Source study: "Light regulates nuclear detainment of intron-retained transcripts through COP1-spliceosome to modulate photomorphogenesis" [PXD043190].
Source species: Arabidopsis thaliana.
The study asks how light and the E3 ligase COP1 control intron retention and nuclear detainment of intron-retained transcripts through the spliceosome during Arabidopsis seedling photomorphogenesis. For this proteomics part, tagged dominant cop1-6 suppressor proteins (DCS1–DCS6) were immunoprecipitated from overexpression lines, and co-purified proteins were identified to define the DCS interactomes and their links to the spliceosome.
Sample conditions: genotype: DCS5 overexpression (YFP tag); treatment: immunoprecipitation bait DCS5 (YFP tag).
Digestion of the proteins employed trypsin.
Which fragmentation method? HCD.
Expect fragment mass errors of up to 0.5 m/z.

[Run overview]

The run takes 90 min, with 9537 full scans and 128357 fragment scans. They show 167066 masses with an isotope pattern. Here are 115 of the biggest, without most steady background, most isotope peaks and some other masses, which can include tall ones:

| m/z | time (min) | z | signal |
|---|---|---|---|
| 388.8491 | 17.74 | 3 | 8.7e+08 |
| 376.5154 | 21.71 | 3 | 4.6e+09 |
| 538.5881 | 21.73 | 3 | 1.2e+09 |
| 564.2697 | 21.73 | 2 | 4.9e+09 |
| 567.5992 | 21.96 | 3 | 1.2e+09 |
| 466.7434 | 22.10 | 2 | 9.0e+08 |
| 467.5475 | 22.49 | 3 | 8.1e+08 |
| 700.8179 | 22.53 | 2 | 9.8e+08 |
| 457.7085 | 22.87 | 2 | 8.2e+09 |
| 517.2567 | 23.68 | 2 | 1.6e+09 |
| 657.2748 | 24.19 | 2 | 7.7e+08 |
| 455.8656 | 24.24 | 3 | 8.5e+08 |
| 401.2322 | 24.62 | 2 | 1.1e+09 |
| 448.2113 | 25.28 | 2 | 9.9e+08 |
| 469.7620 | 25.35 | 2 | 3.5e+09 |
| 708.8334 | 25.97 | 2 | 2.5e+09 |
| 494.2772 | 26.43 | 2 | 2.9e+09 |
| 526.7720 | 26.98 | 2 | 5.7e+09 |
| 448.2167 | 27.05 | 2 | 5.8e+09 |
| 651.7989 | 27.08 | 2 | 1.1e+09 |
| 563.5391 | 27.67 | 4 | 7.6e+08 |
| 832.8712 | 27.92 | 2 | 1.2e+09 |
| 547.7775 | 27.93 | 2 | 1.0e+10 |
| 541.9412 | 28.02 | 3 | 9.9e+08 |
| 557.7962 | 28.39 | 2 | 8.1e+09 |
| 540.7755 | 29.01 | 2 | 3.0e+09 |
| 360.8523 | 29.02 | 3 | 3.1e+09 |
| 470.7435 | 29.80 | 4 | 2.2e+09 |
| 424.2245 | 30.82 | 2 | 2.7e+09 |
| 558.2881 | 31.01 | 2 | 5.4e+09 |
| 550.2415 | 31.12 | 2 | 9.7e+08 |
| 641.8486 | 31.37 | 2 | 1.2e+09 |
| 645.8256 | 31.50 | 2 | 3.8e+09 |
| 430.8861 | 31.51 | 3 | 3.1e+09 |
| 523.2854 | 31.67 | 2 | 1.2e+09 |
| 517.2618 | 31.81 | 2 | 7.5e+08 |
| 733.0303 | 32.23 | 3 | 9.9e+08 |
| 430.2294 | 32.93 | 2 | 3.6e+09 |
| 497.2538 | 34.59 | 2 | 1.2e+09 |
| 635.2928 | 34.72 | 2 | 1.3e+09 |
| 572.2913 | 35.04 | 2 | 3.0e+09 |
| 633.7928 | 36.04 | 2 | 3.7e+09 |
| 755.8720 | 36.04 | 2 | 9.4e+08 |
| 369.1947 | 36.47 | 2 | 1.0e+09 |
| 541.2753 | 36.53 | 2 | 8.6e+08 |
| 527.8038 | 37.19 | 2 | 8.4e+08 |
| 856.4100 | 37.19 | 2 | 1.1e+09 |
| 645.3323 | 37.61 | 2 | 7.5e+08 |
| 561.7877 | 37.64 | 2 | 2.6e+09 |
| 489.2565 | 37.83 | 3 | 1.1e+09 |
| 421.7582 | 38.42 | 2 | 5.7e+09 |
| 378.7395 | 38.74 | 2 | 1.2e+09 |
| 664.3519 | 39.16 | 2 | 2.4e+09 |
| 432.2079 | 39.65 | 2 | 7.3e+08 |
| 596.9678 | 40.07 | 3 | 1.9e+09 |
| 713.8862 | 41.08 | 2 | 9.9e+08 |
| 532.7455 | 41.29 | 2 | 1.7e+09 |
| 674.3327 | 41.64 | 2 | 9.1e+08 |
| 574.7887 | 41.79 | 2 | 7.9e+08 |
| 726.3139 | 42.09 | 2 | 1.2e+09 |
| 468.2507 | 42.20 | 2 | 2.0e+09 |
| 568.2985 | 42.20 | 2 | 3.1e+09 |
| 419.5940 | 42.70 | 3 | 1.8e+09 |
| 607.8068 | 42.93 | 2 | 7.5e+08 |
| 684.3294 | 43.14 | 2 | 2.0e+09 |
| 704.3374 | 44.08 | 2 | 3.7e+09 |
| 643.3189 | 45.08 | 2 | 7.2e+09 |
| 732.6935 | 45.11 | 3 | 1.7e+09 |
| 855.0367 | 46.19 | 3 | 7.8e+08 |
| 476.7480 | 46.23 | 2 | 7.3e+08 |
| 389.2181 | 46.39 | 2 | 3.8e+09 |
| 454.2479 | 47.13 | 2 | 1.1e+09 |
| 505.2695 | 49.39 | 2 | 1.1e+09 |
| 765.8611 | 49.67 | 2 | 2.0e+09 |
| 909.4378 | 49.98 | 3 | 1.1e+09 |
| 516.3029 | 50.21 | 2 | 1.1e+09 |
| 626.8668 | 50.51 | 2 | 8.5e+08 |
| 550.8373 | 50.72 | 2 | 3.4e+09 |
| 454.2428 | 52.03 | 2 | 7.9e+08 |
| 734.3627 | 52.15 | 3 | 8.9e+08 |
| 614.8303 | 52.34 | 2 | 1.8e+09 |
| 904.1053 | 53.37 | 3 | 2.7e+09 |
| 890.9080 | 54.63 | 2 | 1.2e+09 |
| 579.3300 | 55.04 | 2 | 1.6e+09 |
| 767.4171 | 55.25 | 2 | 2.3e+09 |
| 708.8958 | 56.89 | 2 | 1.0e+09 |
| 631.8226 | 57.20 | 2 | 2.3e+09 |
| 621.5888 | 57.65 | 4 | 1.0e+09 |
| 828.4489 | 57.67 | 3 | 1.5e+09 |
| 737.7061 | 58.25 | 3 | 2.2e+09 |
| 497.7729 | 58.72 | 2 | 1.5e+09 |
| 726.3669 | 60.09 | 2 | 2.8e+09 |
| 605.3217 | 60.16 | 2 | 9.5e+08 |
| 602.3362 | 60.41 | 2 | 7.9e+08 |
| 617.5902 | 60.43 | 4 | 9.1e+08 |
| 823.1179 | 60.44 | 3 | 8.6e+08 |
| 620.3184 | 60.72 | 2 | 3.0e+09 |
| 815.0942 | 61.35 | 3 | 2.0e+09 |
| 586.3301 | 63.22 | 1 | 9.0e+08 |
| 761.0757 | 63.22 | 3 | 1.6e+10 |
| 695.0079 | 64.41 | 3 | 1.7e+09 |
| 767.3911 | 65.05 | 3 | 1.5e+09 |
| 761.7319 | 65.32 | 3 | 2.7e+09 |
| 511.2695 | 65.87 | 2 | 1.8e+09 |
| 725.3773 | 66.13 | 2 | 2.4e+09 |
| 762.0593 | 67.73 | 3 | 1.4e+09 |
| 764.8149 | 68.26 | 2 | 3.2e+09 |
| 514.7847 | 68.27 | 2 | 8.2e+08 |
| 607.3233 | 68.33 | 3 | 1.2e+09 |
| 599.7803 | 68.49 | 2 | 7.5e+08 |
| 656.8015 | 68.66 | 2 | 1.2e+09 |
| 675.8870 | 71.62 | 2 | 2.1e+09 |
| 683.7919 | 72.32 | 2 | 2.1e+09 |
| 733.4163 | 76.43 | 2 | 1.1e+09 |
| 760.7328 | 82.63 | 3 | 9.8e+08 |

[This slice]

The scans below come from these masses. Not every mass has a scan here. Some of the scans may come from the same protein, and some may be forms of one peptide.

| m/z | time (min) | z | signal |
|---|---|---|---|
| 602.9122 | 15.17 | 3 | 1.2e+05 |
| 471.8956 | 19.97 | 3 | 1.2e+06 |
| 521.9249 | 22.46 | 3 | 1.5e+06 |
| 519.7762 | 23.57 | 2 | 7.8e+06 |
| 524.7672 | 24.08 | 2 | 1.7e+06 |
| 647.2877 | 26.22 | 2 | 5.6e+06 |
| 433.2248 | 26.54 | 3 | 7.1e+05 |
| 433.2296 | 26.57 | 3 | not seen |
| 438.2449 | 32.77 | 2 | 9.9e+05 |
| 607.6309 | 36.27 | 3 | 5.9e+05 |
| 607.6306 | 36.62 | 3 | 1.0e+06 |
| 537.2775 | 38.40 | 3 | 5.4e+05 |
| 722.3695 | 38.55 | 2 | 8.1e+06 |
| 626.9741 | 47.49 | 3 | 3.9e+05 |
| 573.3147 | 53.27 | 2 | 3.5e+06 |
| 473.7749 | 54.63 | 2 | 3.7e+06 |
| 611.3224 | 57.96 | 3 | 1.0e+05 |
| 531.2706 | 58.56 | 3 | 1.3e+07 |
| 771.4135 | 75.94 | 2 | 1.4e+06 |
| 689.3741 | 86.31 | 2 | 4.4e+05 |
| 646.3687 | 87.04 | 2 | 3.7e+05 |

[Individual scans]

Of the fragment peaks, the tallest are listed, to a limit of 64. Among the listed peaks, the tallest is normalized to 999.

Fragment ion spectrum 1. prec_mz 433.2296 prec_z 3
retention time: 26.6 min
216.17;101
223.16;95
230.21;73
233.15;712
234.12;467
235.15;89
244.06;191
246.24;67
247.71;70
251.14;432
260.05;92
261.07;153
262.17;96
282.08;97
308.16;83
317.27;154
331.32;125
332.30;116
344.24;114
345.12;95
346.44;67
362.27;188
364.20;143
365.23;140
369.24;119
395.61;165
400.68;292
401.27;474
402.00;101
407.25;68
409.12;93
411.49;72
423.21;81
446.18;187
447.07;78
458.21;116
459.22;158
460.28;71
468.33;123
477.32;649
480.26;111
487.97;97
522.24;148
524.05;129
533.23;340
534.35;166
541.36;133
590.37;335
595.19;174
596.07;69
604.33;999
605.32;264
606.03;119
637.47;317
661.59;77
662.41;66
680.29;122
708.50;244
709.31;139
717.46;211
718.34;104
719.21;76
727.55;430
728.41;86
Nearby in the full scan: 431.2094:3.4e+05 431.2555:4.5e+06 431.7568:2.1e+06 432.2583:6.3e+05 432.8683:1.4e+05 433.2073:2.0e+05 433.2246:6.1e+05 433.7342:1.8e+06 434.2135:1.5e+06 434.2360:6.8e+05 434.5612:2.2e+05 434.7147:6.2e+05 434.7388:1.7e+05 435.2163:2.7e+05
Assignments: y(2) +SK 234.12 | y(3) +K 362.27 | y(4) +D 477.32 | y(5) +I 590.37 | y(6)^2 +A 331.32 | y(8)^2 +DD 446.18 | b(2) +LH 251.14 | b(3) +G 308.16 | b(4) +V 407.25 | b(5) +D 522.24 | b(8)^2 +DAI 411.49 | b(10)^2 +DK 533.23 | y(2)-H2O 216.17 | b(2)-H2O 233.15 | a(2) 223.16
Top candidate: LHGVDDAIDKSK
Match probability: 99%
Protein: Vesicle transport v-SNARE 12 (VTI12, Q9SEL5)

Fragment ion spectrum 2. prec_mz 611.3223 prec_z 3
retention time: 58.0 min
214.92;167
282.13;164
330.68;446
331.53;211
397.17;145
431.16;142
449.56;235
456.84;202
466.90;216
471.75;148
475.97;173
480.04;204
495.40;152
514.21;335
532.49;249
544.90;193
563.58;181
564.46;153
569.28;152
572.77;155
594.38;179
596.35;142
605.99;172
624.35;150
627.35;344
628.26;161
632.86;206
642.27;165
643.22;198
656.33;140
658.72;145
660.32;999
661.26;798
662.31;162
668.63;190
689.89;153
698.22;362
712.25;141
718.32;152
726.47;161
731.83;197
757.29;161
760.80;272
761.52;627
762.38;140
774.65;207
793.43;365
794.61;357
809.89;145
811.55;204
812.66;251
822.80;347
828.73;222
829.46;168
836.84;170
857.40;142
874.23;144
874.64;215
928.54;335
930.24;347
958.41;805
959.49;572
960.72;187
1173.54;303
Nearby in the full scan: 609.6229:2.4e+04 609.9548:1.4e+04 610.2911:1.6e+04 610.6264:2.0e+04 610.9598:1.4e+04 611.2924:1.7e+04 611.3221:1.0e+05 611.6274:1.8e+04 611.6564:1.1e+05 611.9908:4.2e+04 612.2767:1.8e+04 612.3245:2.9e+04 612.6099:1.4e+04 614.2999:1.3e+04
Assignments: y(5)^2 282.13 | y(6) +P 660.32 | y(6)^2 330.68 | y(7) +T 761.52 | y(8) +L 874.64 | b(4) 514.21 | b(5) +L 627.35 | b(7) +PS 811.55 | b(8) +F 958.41 | b(8)^2 480.04 | y(6)-H2O 642.27 | y(6)-NH3 643.22 | b(7)-H2O 793.43 | b(5) iso1 628.26 | y(7) iso1 762.38 | b(8) iso1 959.49
Top candidate: EIRDLPSFLTPSNTNK
Match probability: 99%
Protein: UDP-glycosyltransferase 75B1 (UGT75B1, Q9LR44)

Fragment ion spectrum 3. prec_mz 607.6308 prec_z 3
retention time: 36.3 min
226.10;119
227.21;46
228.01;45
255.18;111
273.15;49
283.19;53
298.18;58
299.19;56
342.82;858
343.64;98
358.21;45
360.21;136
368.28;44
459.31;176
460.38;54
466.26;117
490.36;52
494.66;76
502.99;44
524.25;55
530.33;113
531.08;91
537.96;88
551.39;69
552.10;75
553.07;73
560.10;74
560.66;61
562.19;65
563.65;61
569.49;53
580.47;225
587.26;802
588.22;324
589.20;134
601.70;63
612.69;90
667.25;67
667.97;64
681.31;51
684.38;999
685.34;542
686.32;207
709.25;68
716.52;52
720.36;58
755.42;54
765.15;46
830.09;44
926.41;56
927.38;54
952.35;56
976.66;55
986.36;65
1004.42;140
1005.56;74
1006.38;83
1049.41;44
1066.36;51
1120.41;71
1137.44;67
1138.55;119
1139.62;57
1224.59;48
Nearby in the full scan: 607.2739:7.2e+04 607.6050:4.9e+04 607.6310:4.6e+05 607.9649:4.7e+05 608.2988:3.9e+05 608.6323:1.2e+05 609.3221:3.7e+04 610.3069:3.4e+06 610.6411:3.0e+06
Assignments: none
Top candidate: none found

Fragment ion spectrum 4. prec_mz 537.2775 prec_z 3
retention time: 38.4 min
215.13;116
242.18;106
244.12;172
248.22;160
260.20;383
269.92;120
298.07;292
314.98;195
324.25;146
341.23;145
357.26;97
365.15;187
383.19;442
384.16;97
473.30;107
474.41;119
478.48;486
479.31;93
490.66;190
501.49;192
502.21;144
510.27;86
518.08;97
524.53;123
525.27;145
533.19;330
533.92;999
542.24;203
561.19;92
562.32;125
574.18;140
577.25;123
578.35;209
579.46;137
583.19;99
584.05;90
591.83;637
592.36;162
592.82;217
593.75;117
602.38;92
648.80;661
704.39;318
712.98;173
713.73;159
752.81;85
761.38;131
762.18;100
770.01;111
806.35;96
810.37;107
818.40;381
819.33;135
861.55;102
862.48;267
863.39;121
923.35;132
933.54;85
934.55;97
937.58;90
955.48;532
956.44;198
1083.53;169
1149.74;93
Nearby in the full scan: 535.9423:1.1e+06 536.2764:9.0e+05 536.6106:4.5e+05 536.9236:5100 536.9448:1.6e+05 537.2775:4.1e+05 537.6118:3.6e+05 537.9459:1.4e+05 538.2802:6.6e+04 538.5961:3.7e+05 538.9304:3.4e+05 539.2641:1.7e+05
Assignments: y(2) +LK 260.20 | y(4) +TI 474.41 | y(6) +DD 704.39 | y(7) +N 818.40 | y(8) +H 955.48 | y(8)^2 478.48 | y(9) +Q 1083.53 | y(9)^2 542.24 | y(10)^2 +V 591.83 | y(11)^2 +L 648.80 | y(12)^2 +E 712.98 | y(13)^2 +N 770.01 | y(2)-H2O 242.18 | b(3)-NH3 298.07 | b(5)-NH3 510.27 | b(9)-H2O^2 502.21 | y(7) iso1 819.33 | y(8) iso1 956.44
Top candidate: ANELVQHNDDTILK
Match probability: 99%
Protein: Polygalacturonate 4-alpha-galacturonosyltransferase (GAUT1, Q9LE59)

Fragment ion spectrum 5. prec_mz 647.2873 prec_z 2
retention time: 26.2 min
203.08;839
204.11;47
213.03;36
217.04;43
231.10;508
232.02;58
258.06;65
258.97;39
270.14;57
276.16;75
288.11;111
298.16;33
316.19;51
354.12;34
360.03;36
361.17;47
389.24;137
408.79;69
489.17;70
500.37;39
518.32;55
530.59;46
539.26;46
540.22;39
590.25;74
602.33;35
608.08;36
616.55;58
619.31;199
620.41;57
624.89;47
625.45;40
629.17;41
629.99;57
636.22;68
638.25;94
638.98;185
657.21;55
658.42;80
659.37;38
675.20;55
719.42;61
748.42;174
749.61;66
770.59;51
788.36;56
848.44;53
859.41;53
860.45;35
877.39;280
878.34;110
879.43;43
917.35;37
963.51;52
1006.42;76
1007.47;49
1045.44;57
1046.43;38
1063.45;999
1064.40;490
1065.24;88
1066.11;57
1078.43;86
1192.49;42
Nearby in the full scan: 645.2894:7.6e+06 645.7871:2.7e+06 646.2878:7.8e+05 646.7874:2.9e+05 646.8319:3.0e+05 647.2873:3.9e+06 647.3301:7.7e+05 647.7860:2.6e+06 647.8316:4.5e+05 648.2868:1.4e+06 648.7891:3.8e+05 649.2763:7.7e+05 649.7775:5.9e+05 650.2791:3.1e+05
Assignments: y(2) +EK 276.16 | y(3) +I 389.24 | y(4) +E 518.32 | y(5) +T 619.31 | y(6) +E 748.42 | y(7) +E 877.39 | y(8) +E 1006.42 | y(9) +G 1063.45 | y(10) +E 1192.49 | b(2) +TE 231.10 | b(3) +G 288.11 | b(6) +EEE 675.20 | y(2)-H2O 258.06 | y(5)-NH3 602.33 | y(7)-H2O 859.41 | y(9)-H2O 1045.44 | b(2)-H2O 213.03 | b(3)-H2O 270.14 | b(6)-H2O 657.21 | a(2) 203.08 | prec-H2O^2 638.25 | y(5) iso1 620.41 | y(6) iso1 749.61 | y(7) iso1 878.34 | y(8) iso1 1007.47 | y(9) iso1 1064.40
Top candidate: TEGEEETEIEK
Match probability: 99%
Protein: UDP-glycosyltransferase 75B1 (UGT75B1, Q9LR44)

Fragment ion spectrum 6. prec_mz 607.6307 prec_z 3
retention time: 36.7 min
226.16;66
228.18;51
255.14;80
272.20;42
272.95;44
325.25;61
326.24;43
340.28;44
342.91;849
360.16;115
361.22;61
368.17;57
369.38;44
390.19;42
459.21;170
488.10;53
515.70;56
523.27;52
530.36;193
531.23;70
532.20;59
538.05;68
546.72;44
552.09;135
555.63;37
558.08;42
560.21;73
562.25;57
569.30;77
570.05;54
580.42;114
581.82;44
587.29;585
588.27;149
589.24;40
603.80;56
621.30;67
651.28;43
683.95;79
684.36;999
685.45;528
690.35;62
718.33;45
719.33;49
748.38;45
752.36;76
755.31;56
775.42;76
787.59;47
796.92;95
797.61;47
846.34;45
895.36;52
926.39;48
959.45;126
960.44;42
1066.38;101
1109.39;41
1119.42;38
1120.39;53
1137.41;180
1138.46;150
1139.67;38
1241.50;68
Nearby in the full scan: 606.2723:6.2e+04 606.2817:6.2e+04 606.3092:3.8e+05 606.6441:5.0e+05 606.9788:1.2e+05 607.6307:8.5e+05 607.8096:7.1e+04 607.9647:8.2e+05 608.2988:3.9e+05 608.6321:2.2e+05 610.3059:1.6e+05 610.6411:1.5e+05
Assignments: none
Top candidate: unidentified

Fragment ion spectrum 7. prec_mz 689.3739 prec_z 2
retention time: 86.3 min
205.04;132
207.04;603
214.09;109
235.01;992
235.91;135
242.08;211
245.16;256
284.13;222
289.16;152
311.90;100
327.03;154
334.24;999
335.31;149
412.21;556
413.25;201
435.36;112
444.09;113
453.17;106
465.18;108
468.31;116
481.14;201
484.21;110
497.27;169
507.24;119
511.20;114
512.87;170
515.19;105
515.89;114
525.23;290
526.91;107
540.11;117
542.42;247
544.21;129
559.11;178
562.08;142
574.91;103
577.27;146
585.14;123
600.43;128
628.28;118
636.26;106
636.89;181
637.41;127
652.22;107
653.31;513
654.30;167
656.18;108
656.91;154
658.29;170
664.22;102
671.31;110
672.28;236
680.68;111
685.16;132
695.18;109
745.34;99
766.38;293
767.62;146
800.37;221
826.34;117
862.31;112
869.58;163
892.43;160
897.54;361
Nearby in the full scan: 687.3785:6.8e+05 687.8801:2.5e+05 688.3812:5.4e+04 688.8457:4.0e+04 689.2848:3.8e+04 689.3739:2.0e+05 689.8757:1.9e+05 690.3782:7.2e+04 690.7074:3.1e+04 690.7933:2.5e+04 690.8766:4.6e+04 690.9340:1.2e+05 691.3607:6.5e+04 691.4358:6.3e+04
Assignments: y(2) +IL 245.16 | y(7) 800.37 | y(8) +P 897.54 | b(2) +SF 235.01 | b(3) +V 334.24 | b(4) +F 481.14 | b(8) 892.43 | y(4)-H2O 468.31 | a(2) 207.04 | a(4) 453.17
Top candidate: SFVFPGEQIQIL
Match probability: 90%
Protein: Uncharacterized protein (C24_LOCUS13025, A0A5S9XD64)

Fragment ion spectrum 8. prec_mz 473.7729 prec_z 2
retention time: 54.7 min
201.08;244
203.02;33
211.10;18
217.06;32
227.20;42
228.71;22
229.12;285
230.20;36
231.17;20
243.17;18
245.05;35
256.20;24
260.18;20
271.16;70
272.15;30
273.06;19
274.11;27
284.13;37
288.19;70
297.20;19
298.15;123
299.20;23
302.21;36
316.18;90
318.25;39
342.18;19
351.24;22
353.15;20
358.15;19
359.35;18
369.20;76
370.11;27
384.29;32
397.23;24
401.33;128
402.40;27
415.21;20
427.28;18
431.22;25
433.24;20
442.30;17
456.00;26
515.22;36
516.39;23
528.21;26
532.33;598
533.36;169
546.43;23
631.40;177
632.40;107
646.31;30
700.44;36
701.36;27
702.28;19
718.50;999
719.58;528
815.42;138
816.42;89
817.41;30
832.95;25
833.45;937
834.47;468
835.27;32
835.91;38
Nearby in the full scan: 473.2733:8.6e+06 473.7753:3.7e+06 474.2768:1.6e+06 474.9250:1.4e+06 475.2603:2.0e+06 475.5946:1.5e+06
Assignments: y(3) +LLR 401.33 | y(4) +M 532.33 | y(5) +V 631.40 | y(6) +S 718.50 | y(7) +D 833.45 | b(2) +ID 229.12 | b(3) +S 316.18 | b(4) +V 415.21 | y(2)-NH3 271.16 | y(3)-NH3 384.29 | y(6)-H2O 700.44 | y(7)-H2O 815.42 | b(2)-H2O 211.10 | b(3)-H2O 298.15 | b(4)-H2O 397.23 | b(5)-H2O 528.21 | a(2) 201.08 | y(3) iso1 402.40 | y(4) iso1 533.36 | y(6) iso1 719.58 | y(7) iso1 834.47
Top candidate: IDSVMLLR
Match probability: 99%
Protein: Pentatricopeptide repeat-containing protein At5g42310, chloroplastic (CRP1, Q8L844)

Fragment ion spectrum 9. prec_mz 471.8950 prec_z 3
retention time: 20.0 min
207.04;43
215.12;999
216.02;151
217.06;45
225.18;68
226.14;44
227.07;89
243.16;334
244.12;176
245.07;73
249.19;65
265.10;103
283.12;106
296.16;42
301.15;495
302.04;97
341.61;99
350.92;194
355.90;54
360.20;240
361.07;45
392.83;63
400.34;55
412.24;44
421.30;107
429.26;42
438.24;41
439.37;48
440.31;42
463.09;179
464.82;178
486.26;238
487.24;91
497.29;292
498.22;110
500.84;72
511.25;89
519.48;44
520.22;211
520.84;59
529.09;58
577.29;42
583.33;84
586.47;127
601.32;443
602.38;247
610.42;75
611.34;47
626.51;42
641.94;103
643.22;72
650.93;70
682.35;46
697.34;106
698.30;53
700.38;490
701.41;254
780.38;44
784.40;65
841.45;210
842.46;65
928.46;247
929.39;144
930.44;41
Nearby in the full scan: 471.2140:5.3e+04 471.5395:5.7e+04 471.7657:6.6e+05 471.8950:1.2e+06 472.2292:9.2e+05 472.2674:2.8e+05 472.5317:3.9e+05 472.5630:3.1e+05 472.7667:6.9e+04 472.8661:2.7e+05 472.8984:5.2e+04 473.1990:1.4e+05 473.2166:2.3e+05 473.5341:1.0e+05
Assignments: y(3) +GQR 360.20 | y(4) +H 497.29 | y(4)^2 249.19 | y(5) +I 610.42 | y(6) +S 697.34 | y(7) +S 784.40 | y(7)^2 392.83 | y(8) +G 841.45 | y(8)^2 421.30 | y(9) +S 928.46 | y(9)^2 464.82 | y(11)^2 +DQ 586.47 | y(12)^2 +E 650.93 | b(2) +LE 243.16 | b(4) +DQ 486.26 | y(12)-H2O^2 641.94 | b(2)-H2O 225.18 | a(2) 215.12 | y(3) iso1 361.07 | b(4) iso1 487.24 | y(4) iso1 498.22 | y(6) iso1 698.30 | y(8) iso1 842.46 | y(9) iso1 929.39
Top candidate: LEDQSGSSIHGQR
Match probability: 99%
Protein: Spatacsin carboxy-terminus protein (At4g39420, F4JW20)

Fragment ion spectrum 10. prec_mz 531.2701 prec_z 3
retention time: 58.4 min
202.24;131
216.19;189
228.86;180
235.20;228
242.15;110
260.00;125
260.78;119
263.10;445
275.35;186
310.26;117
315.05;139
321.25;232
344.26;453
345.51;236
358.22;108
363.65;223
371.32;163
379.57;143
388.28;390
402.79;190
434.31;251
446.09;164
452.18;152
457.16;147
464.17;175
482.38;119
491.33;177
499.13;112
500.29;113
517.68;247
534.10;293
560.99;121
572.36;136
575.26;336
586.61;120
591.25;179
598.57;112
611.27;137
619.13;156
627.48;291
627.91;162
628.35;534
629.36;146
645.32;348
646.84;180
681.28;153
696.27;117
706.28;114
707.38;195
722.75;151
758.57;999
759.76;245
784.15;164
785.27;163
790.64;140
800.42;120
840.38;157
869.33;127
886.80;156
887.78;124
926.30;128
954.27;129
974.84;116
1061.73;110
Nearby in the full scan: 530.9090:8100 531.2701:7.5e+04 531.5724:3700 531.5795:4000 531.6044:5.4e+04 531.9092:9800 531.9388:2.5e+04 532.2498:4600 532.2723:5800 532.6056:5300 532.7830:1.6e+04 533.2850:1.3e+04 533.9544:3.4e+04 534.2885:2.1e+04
Assignments: y(2) +QK 275.35 | y(3) +L 388.28 | y(5) +QE 645.32 | y(6) +L 758.57 | y(7) +Q 886.80 | b(3) +LDD 344.26 | b(4) +F 491.33 | b(6) +QS 706.28 | y(5)-H2O 627.48 | y(5)-NH3 628.35 | y(5)-NH3 iso1 629.36 | y(6) iso1 759.76
Top candidate: LDDFQSQLQELQK
Match probability: 99%
Protein: 65-kDa microtubule-associated protein 1 (MAP65-1, Q9FLP0)

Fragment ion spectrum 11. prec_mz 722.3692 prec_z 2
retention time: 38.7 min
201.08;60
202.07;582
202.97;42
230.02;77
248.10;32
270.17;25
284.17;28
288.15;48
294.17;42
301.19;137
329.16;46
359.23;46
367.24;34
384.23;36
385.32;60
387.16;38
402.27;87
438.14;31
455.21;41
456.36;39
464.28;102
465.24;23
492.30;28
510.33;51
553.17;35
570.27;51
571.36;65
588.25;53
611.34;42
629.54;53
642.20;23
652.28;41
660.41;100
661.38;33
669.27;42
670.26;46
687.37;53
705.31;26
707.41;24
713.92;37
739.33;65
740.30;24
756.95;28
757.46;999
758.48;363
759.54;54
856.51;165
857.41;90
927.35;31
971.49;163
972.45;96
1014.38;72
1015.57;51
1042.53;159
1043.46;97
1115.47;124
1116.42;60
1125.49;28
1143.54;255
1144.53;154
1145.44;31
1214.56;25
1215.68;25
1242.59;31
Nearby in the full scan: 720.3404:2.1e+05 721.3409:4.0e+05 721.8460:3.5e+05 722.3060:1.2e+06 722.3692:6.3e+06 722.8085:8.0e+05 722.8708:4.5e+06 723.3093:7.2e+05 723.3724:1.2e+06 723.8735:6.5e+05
Assignments: none
Top candidate: no reliable match

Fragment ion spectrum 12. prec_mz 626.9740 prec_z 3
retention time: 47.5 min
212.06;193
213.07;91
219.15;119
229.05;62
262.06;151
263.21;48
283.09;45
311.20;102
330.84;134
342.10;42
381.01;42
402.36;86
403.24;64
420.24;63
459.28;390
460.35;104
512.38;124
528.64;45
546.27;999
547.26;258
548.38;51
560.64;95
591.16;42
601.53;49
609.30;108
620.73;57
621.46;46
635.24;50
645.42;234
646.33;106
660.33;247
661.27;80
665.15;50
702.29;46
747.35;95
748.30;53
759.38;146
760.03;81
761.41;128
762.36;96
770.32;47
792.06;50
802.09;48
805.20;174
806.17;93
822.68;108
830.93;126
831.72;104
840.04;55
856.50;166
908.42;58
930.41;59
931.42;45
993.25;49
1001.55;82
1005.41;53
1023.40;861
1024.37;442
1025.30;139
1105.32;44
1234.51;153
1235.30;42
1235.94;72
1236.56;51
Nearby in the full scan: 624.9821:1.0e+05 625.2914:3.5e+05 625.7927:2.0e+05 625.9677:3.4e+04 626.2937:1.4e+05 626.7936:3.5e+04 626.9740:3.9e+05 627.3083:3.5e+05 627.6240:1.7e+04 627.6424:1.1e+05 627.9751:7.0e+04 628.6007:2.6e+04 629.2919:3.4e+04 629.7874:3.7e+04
Assignments: y(4) 402.36 | y(5) +G 459.28 | y(6) +S 546.27 | y(7) +V 645.42 | y(8) +N 759.38 | y(9) +P 856.50 | y(16)^2 830.93 | b(2) +AF 219.15 | b(7) 761.41 | b(8) +F 908.42 | b(9) +D 1023.40 | b(9)^2 512.38 | b(10)^2 +P 560.64 | b(11) +N 1234.51 | y(2)-NH3 229.05 | b(9)-H2O 1005.41 | y(5) iso1 460.35 | y(6) iso1 547.26 | b(9) iso1 1024.37
Top candidate: AFVDRGDFDPNVSGGVAR
Match probability: 99%
Protein: Uncharacterized protein (C24_LOCUS13025, A0A5S9XD64)

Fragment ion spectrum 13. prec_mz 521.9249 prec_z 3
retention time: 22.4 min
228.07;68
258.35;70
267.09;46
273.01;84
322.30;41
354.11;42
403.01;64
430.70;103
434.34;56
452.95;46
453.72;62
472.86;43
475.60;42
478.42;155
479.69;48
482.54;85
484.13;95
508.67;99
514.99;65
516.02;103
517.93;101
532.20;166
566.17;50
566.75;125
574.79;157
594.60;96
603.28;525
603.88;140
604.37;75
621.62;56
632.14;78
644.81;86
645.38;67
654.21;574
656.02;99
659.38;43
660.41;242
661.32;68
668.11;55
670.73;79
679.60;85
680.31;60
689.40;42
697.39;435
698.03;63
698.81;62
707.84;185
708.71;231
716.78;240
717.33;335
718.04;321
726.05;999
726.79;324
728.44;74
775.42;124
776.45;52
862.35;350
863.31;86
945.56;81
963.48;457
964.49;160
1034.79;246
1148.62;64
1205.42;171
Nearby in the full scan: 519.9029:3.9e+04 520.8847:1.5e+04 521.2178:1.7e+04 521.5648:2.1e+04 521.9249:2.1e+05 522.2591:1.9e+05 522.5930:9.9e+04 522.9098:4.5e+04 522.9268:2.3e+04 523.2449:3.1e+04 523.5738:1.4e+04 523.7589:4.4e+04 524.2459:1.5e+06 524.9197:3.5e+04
Assignments: y(4) 532.20 | y(5) +K 660.41 | y(6) +D 775.42 | y(7) +S 862.35 | y(8) +T 963.48 | y(8)^2 482.54 | y(9)^2 +A 517.93 | y(10) +N 1148.62 | y(10)^2 574.79 | y(11) +G 1205.42 | y(11)^2 603.28 | y(12)^2 +T 654.21 | y(13)^2 +S 697.39 | y(14)^2 +G 726.05 | b(10)^2 452.95 | y(12)-H2O^2 644.81 | prec-H2O^3 516.02 | y(5) iso1 661.32 | y(6) iso1 776.45 | y(7) iso1 863.31 | y(8) iso1 964.49
Top candidate: LGSTGNATSDKEVER
Match probability: 99%
Protein: Probable choline kinase 1 (CK1, Q9M9H6)

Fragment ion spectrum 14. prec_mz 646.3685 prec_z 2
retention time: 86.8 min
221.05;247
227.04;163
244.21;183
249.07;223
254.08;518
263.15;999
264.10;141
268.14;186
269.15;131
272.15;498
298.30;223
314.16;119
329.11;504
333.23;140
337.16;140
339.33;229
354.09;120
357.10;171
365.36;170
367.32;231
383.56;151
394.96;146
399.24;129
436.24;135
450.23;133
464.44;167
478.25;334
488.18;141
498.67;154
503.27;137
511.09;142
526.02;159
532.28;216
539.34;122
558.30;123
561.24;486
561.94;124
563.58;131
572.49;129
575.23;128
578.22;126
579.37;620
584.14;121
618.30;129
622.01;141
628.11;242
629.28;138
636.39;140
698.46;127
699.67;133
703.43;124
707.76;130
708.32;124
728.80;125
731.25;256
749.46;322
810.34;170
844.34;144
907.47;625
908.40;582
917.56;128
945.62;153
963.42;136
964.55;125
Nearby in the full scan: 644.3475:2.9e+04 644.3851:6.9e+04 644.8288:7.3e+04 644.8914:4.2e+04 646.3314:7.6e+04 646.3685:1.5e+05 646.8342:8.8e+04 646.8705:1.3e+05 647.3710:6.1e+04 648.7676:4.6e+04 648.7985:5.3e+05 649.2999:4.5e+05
Assignments: y(2) +FY 329.11 | y(7) 810.34 | y(8) +P 907.47 | b(3) +LGT 272.15 | b(6) +LPP 579.37 | b(7) +G 636.39 | b(8) +L 749.46 | b(3)-H2O 254.08 | b(6)-H2O 561.24 | b(7)-H2O 618.30 | b(10)-H2O 945.62 | a(3) 244.21
Top candidate: LGTLPPGLITFY
Match probability: 95%
Protein: Polygalacturonate 4-alpha-galacturonosyltransferase (GAUT1, Q9LE59) (or a close relative)

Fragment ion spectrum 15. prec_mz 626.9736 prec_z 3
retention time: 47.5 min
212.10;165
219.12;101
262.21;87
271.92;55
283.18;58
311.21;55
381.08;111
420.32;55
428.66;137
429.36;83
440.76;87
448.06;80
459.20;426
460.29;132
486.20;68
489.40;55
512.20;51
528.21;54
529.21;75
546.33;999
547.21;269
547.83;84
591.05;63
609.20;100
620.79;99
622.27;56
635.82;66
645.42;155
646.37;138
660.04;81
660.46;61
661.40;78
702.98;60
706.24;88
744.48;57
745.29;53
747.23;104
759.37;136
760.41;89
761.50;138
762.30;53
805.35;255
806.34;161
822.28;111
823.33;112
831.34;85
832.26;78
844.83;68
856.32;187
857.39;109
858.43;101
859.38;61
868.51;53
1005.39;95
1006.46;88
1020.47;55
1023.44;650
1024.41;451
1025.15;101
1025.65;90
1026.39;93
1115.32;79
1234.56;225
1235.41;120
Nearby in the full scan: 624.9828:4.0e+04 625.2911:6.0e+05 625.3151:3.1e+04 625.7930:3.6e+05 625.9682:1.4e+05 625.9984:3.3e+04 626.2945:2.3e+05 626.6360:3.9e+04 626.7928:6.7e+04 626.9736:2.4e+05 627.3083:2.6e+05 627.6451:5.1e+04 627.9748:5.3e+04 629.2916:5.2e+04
Same precursor as scan 12 and at about the same time. Recurring here: scan 12's b(9)^2, b(11), y(5), y(6), y(7), y(8), y(9) and y(16)^2.
Assignments: y(5) 459.20 | y(6) +S 546.33 | y(7) +V 645.42 | y(8) +N 759.37 | y(9) +P 856.32 | y(9)^2 428.66 | y(10)^2 +D 486.20 | y(16)^2 831.34 | b(2) +AF 219.12 | b(7) 761.50 | b(9) +FD 1023.44 | b(9)^2 512.20 | b(11) +PN 1234.56 | y(6)-H2O 528.21 | y(6)-NH3 529.21 | y(5) iso1 460.29 | y(6) iso1 547.21 | y(9) iso1 857.39 | b(9) iso1 1024.41 | b(11) iso1 1235.41
Top candidate: AFVDRGDFDPNVSGGVAR
Match probability: 99%
Protein: Uncharacterized protein (C24_LOCUS13025, A0A5S9XD64)

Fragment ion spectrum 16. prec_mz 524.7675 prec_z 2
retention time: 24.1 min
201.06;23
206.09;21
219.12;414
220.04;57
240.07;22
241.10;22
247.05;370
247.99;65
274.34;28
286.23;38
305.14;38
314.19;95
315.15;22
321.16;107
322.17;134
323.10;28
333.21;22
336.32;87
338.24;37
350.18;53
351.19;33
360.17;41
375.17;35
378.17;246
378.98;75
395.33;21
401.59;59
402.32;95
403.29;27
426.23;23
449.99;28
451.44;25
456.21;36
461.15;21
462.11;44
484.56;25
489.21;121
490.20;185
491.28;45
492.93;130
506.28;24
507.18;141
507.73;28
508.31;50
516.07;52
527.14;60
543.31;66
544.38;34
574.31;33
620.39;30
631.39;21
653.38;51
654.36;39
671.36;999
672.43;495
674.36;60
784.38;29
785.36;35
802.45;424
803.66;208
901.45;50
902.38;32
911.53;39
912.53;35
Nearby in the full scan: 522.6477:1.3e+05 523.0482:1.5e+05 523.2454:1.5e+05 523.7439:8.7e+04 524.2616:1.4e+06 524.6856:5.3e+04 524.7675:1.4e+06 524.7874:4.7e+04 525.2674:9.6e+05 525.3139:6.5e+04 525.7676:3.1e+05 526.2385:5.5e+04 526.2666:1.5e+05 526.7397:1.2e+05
Assignments: y(3) +RVK 402.32 | y(5) +GD 574.31 | y(6) +P 671.36 | y(6)^2 336.32 | y(7) +M 802.45 | y(8) +V 901.45 | b(2) +M(ox)V 247.05 | b(3) +M 378.17 | y(6)-H2O 653.38 | y(7)-H2O 784.38 | b(3)-H2O 360.17 | a(2) 219.12 | a(3) 350.18 | b(3) iso1 378.98 | y(3) iso1 403.29 | y(6) iso1 672.43
Top candidate: M(ox)VMPGDRVK
Match probability: 99%
Protein: Elongation factor Tu, chloroplastic (TUFA, P17745)

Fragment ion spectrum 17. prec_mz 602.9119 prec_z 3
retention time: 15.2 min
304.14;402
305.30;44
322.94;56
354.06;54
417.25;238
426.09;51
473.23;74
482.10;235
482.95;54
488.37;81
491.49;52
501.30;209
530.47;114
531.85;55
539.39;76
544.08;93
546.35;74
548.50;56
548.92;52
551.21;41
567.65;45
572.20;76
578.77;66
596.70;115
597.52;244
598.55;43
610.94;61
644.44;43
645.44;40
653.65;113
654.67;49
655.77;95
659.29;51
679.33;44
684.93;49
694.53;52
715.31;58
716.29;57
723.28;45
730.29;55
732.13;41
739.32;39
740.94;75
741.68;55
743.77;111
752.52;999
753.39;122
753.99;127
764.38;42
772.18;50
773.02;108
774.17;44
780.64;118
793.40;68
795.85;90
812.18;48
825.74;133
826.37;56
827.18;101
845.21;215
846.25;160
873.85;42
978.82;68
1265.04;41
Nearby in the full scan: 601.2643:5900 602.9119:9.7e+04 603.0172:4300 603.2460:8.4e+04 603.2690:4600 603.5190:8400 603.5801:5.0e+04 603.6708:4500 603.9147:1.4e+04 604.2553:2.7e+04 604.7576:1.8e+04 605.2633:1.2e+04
Assignments: y(2) +ER 304.14 | y(8)^2 482.10 | y(9)^2 +D 539.39 | y(10)^2 +D 596.70 | y(12)^2 +GG 653.65 | y(16)^2 825.74 | b(5) 501.30 | b(8) +GGD 730.29 | b(9) +D 845.21 | b(15)^2 752.52 | b(9)-H2O 827.18 | y(7)^2 or y(11)^3 417.25 | b(15)-NH3^2 or b(15)-H2O^2 743.77
Top candidate: RGGDDGGDDEGNSRDER
Match probability: 99%
Protein: Putative serine protease-like protein (Q8RWB6)

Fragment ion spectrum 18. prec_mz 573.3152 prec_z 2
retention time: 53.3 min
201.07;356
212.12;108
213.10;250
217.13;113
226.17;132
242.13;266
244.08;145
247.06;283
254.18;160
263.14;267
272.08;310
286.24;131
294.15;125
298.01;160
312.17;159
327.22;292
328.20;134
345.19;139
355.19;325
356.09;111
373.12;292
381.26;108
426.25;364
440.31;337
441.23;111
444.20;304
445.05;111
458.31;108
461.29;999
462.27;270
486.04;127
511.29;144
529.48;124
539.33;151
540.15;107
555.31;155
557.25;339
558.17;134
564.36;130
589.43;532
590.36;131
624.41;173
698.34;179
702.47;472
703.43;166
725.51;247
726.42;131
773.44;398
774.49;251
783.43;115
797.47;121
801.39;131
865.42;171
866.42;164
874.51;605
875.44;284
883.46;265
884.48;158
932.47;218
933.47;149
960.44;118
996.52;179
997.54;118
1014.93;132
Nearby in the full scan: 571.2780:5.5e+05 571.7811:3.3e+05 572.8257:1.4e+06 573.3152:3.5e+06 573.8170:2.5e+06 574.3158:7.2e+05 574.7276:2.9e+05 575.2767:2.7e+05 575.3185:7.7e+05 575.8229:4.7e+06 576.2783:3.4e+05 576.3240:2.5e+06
Assignments: y(2) +IM 263.14 | y(4) +PT 461.29 | y(5) +K 589.43 | y(6) +L 702.47 | y(7) +A 773.44 | y(8) +T 874.51 | b(3) +GDV 272.08 | b(4) +T 373.12 | b(5) +A 444.20 | b(6) +L 557.25 | b(9) +KPT 883.46 | b(10) +I 996.52 | b(3)-H2O 254.18 | b(4)-H2O 355.19 | b(5)-H2O 426.25 | b(6)-H2O 539.33 | b(9)-H2O 865.42 | a(3) 244.08 | a(4) 345.19 | prec-H2O^2 564.36 | b(4)-H2O iso1 356.09 | b(5) iso1 445.05 | y(4) iso1 462.27 | b(6) iso1 558.17 | y(5) iso1 590.36 | y(6) iso1 703.43 | y(7) iso1 774.49 | y(8) iso1 875.44 | b(9) iso1 884.48 | b(10) iso1 997.54
Top candidate: GDVTALKPTIM
Match probability: 99%
Protein: Long chain acyl-CoA synthetase 9, chloroplastic (LACS9, Q9CAP8)

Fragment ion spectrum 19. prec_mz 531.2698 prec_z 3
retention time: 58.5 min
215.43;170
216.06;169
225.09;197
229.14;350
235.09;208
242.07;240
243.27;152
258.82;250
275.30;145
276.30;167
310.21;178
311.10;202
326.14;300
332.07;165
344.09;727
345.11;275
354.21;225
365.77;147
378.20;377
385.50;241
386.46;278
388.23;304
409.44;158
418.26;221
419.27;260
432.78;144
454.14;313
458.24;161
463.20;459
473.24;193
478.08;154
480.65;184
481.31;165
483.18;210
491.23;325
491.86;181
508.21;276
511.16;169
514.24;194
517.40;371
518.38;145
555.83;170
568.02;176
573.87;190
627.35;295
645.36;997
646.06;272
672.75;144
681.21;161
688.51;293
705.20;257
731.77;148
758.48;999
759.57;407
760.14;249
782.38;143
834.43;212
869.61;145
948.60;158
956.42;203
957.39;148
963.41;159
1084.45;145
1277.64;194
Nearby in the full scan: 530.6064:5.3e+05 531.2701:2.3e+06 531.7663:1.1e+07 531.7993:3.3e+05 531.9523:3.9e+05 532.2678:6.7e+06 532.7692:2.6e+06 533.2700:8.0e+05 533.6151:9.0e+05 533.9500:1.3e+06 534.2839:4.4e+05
The same precursor as scan 10 and at about the same time. The peaks in common include that scan's b(3), b(4), y(2), y(3), y(5) and y(6).
Assignments: y(2) +QK 275.30 | y(3) +L 388.23 | y(4) +E 517.40 | y(5) +Q 645.36 | y(6) +L 758.48 | b(2) +LD 229.14 | b(3) +D 344.09 | b(4) +F 491.23 | b(7) +QSQ 834.43 | y(5)-H2O 627.35 | b(3)-H2O 326.14 | b(4)-H2O 473.24 | a(4) 463.20 | y(4) iso1 518.38 | y(6) iso1 759.57
Top candidate: LDDFQSQLQELQK
Match probability: 99%
Protein: 65-kDa microtubule-associated protein 1 (MAP65-1, Q9FLP0)

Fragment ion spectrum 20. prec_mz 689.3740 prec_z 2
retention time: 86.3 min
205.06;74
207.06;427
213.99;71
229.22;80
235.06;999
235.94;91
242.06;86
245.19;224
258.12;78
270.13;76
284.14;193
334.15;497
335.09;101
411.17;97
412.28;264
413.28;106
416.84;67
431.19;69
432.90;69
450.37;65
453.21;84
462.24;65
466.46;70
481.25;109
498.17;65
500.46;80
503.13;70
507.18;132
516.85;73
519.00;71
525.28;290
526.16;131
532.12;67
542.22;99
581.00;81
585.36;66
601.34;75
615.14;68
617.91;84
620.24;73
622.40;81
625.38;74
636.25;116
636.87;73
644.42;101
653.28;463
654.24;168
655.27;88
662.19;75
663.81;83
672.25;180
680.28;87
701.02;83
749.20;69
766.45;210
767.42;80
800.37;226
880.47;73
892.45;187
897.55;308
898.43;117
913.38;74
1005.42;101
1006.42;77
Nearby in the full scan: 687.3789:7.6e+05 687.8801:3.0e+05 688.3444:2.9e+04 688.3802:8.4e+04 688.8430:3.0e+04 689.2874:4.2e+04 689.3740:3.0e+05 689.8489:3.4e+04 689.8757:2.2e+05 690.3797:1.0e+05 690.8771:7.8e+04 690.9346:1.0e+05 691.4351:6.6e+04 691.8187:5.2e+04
Same precursor as scan 7 and at about the same time. Shared peaks include scan 7's b(2), b(3), b(4), b(8), y(2), y(7) and y(8).
Assignments: y(2) +IL 245.19 | y(7) 800.37 | y(8) +P 897.55 | b(2) +SF 235.06 | b(3) +V 334.15 | b(4) +F 481.25 | b(8) 892.45 | b(9) +I 1005.42 | y(8)-NH3 880.47 | a(2) 207.06 | a(4) 453.21 | prec-H2O^2 680.28 | y(8) iso1 898.43 | b(9) iso1 1006.42
Top candidate: SFVFPGEQIQIL
Match probability: 98%
Protein: Uncharacterized protein (C24_LOCUS13025, A0A5S9XD64)

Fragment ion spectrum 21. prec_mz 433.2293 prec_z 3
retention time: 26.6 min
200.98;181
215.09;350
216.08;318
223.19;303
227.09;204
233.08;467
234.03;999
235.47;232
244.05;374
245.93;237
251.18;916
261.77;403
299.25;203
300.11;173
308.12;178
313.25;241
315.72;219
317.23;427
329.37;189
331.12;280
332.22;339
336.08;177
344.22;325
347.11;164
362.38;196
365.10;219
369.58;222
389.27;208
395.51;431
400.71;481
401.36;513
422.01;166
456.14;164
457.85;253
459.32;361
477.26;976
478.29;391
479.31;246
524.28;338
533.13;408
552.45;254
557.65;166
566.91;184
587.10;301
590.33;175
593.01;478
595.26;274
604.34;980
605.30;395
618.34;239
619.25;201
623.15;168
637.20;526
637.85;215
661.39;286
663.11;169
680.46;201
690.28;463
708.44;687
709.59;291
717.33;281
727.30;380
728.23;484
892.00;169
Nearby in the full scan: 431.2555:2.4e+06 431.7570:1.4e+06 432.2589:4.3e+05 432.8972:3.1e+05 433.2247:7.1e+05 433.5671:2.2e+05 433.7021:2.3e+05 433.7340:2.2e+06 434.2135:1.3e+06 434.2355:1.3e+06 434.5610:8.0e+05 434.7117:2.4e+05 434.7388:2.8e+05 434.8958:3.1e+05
Same precursor as scan 1 and at about the same time. Shared peaks include that scan's b(2), b(3), b(10)^2, y(2), y(3), y(4) and y(5).
Assignments: y(2) +SK 234.03 | y(3) +K 362.38 | y(4) +D 477.26 | y(5) +I 590.33 | y(6) +A 661.39 | y(10)^2 524.28 | y(11)^2 +H 593.01 | b(2) +LH 251.18 | b(3) +G 308.12 | b(5)^2 +VD 261.77 | b(6) +D 637.20 | b(7) +A 708.44 | b(10)^2 +IDK 533.13 | a(2) 223.19 | y(6)^2 or y(9)^3 331.12 | y(4) iso1 478.29 | b(7) iso1 709.59
Top candidate: LHGVDDAIDKSK
Match probability: 99%
Protein: Vesicle transport v-SNARE 12 (VTI12, Q9SEL5)

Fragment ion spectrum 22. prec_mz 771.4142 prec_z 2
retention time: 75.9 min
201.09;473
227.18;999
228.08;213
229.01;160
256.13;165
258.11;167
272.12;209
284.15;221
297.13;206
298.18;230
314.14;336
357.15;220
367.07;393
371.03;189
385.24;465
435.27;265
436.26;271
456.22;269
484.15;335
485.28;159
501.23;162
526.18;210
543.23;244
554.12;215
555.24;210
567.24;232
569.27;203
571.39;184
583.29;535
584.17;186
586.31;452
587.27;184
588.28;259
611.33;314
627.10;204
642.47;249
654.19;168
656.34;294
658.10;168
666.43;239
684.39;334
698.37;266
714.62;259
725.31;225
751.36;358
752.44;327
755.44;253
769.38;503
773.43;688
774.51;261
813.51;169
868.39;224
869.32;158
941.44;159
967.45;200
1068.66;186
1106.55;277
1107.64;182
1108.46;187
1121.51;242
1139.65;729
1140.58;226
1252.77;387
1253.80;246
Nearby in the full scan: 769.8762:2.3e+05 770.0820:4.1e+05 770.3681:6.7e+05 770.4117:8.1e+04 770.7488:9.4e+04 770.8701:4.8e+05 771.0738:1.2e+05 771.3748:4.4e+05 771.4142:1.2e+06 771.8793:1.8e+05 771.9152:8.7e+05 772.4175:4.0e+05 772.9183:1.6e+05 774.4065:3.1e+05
Assignments: y(8) 773.43 | b(2) +LL 227.18 | b(3) +A 298.18 | b(4) +S 385.24 | b(7) +PWT 769.38 | b(11) 1139.65 | b(12) +L 1252.77 | y(3)-H2O 272.12 | y(8)-H2O 755.44 | b(7)-H2O 751.36 | b(11)-H2O 1121.51 | y(8) iso1 774.51 | b(11) iso1 1140.58 | b(12) iso1 1253.80
Top candidate: LLASPWTPESGLVTA
Match probability: 90%
Protein: Long chain acyl-CoA synthetase 9, chloroplastic (LACS9, Q9CAP8)

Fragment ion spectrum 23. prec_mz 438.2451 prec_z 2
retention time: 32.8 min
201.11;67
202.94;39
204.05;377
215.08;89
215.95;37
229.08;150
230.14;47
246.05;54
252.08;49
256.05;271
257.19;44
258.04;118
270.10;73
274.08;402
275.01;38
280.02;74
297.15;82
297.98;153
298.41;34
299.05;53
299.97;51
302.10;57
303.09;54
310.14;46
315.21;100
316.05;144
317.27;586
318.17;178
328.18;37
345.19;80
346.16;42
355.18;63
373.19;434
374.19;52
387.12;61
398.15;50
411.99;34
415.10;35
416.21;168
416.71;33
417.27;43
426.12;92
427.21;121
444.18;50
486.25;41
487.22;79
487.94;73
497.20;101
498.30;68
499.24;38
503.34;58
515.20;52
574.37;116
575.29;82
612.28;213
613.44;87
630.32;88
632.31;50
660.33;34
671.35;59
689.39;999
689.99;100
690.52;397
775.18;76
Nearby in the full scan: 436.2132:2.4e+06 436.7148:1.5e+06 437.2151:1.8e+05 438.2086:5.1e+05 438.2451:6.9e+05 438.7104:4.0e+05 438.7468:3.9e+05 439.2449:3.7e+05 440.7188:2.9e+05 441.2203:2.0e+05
Assignments: y(2) +GK 204.05 | y(3) +L 317.27 | y(4) +V 416.21 | y(6) +SA 574.37 | y(7) +D 689.39 | b(3) +SVD 302.10 | y(7)-H2O 671.35 | a(3) 274.08
Top candidate: SVDSAVLGK
Match probability: 98%
Protein: Polygalacturonate 4-alpha-galacturonosyltransferase (GAUT1, Q9LE59)

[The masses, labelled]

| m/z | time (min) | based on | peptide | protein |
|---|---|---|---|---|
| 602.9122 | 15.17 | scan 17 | RGGDDGGDDEGNSRDER | Putative serine protease-like protein (Q8RWB6) |
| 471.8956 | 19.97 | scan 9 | LEDQSGSSIHGQR | Spatacsin carboxy-terminus protein (F4JW20) |
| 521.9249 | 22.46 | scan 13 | LGSTGNATSDKEVER | CK1 |
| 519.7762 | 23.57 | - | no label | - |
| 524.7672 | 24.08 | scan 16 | M(ox)VMPGDRVK | TUFA |
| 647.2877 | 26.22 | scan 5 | TEGEEETEIEK | UGT75B1 |
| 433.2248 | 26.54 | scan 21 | LHGVDDAIDKSK | VTI12 |
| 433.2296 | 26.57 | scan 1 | LHGVDDAIDKSK | VTI12 |
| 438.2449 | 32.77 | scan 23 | SVDSAVLGK | GAUT1 |
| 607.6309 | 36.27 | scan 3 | no label | - |
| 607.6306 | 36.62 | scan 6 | no label | - |
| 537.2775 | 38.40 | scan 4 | ANELVQHNDDTILK | GAUT1 |
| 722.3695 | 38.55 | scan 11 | no label | - |
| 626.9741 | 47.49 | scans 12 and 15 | AFVDRGDFDPNVSGGVAR | Uncharacterized protein (A0A5S9XD64) |
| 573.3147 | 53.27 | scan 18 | GDVTALKPTIM | LACS9 |
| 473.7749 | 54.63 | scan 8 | IDSVMLLR | CRP1 |
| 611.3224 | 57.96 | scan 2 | EIRDLPSFLTPSNTNK | UGT75B1 |
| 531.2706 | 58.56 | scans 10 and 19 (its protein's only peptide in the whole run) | LDDFQSQLQELQK | MAP65-1 (rests on one peptide) |
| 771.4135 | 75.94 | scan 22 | LLASPWTPESGLVTA | LACS9 |
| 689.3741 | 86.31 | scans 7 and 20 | SFVFPGEQIQIL | Uncharacterized protein (A0A5S9XD64) |
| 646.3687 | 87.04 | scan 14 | LGTLPPGLITFY | GAUT1 (or a close relative) |

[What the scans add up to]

- Scans 2 and 5: 2 peptides of UDP-glycosyltransferase 75B1 (UGT75B1, Q9LR44). These scans cover residues 164-179 and 304-314 of its 469 residues.
- Scans 4, 14 and 23: 3 peptides of Polygalacturonate 4-alpha-galacturonosyltransferase (GAUT1, Q9LE59). These scans cover residues 169-182, 193-201 and 591-602 of its 673 residues. 1 of the peptides could also come from a close relative.
- Scans 7, 12, 15 and 20: 2 peptides of Uncharacterized protein (C24_LOCUS13025, A0A5S9XD64). These scans cover residues 121-132 and 275-292 of its 838 residues.
- Scans 18 and 22: 2 peptides of Long chain acyl-CoA synthetase 9, chloroplastic (LACS9, Q9CAP8). These scans cover residues 336-346 and 655-669 of its 691 residues.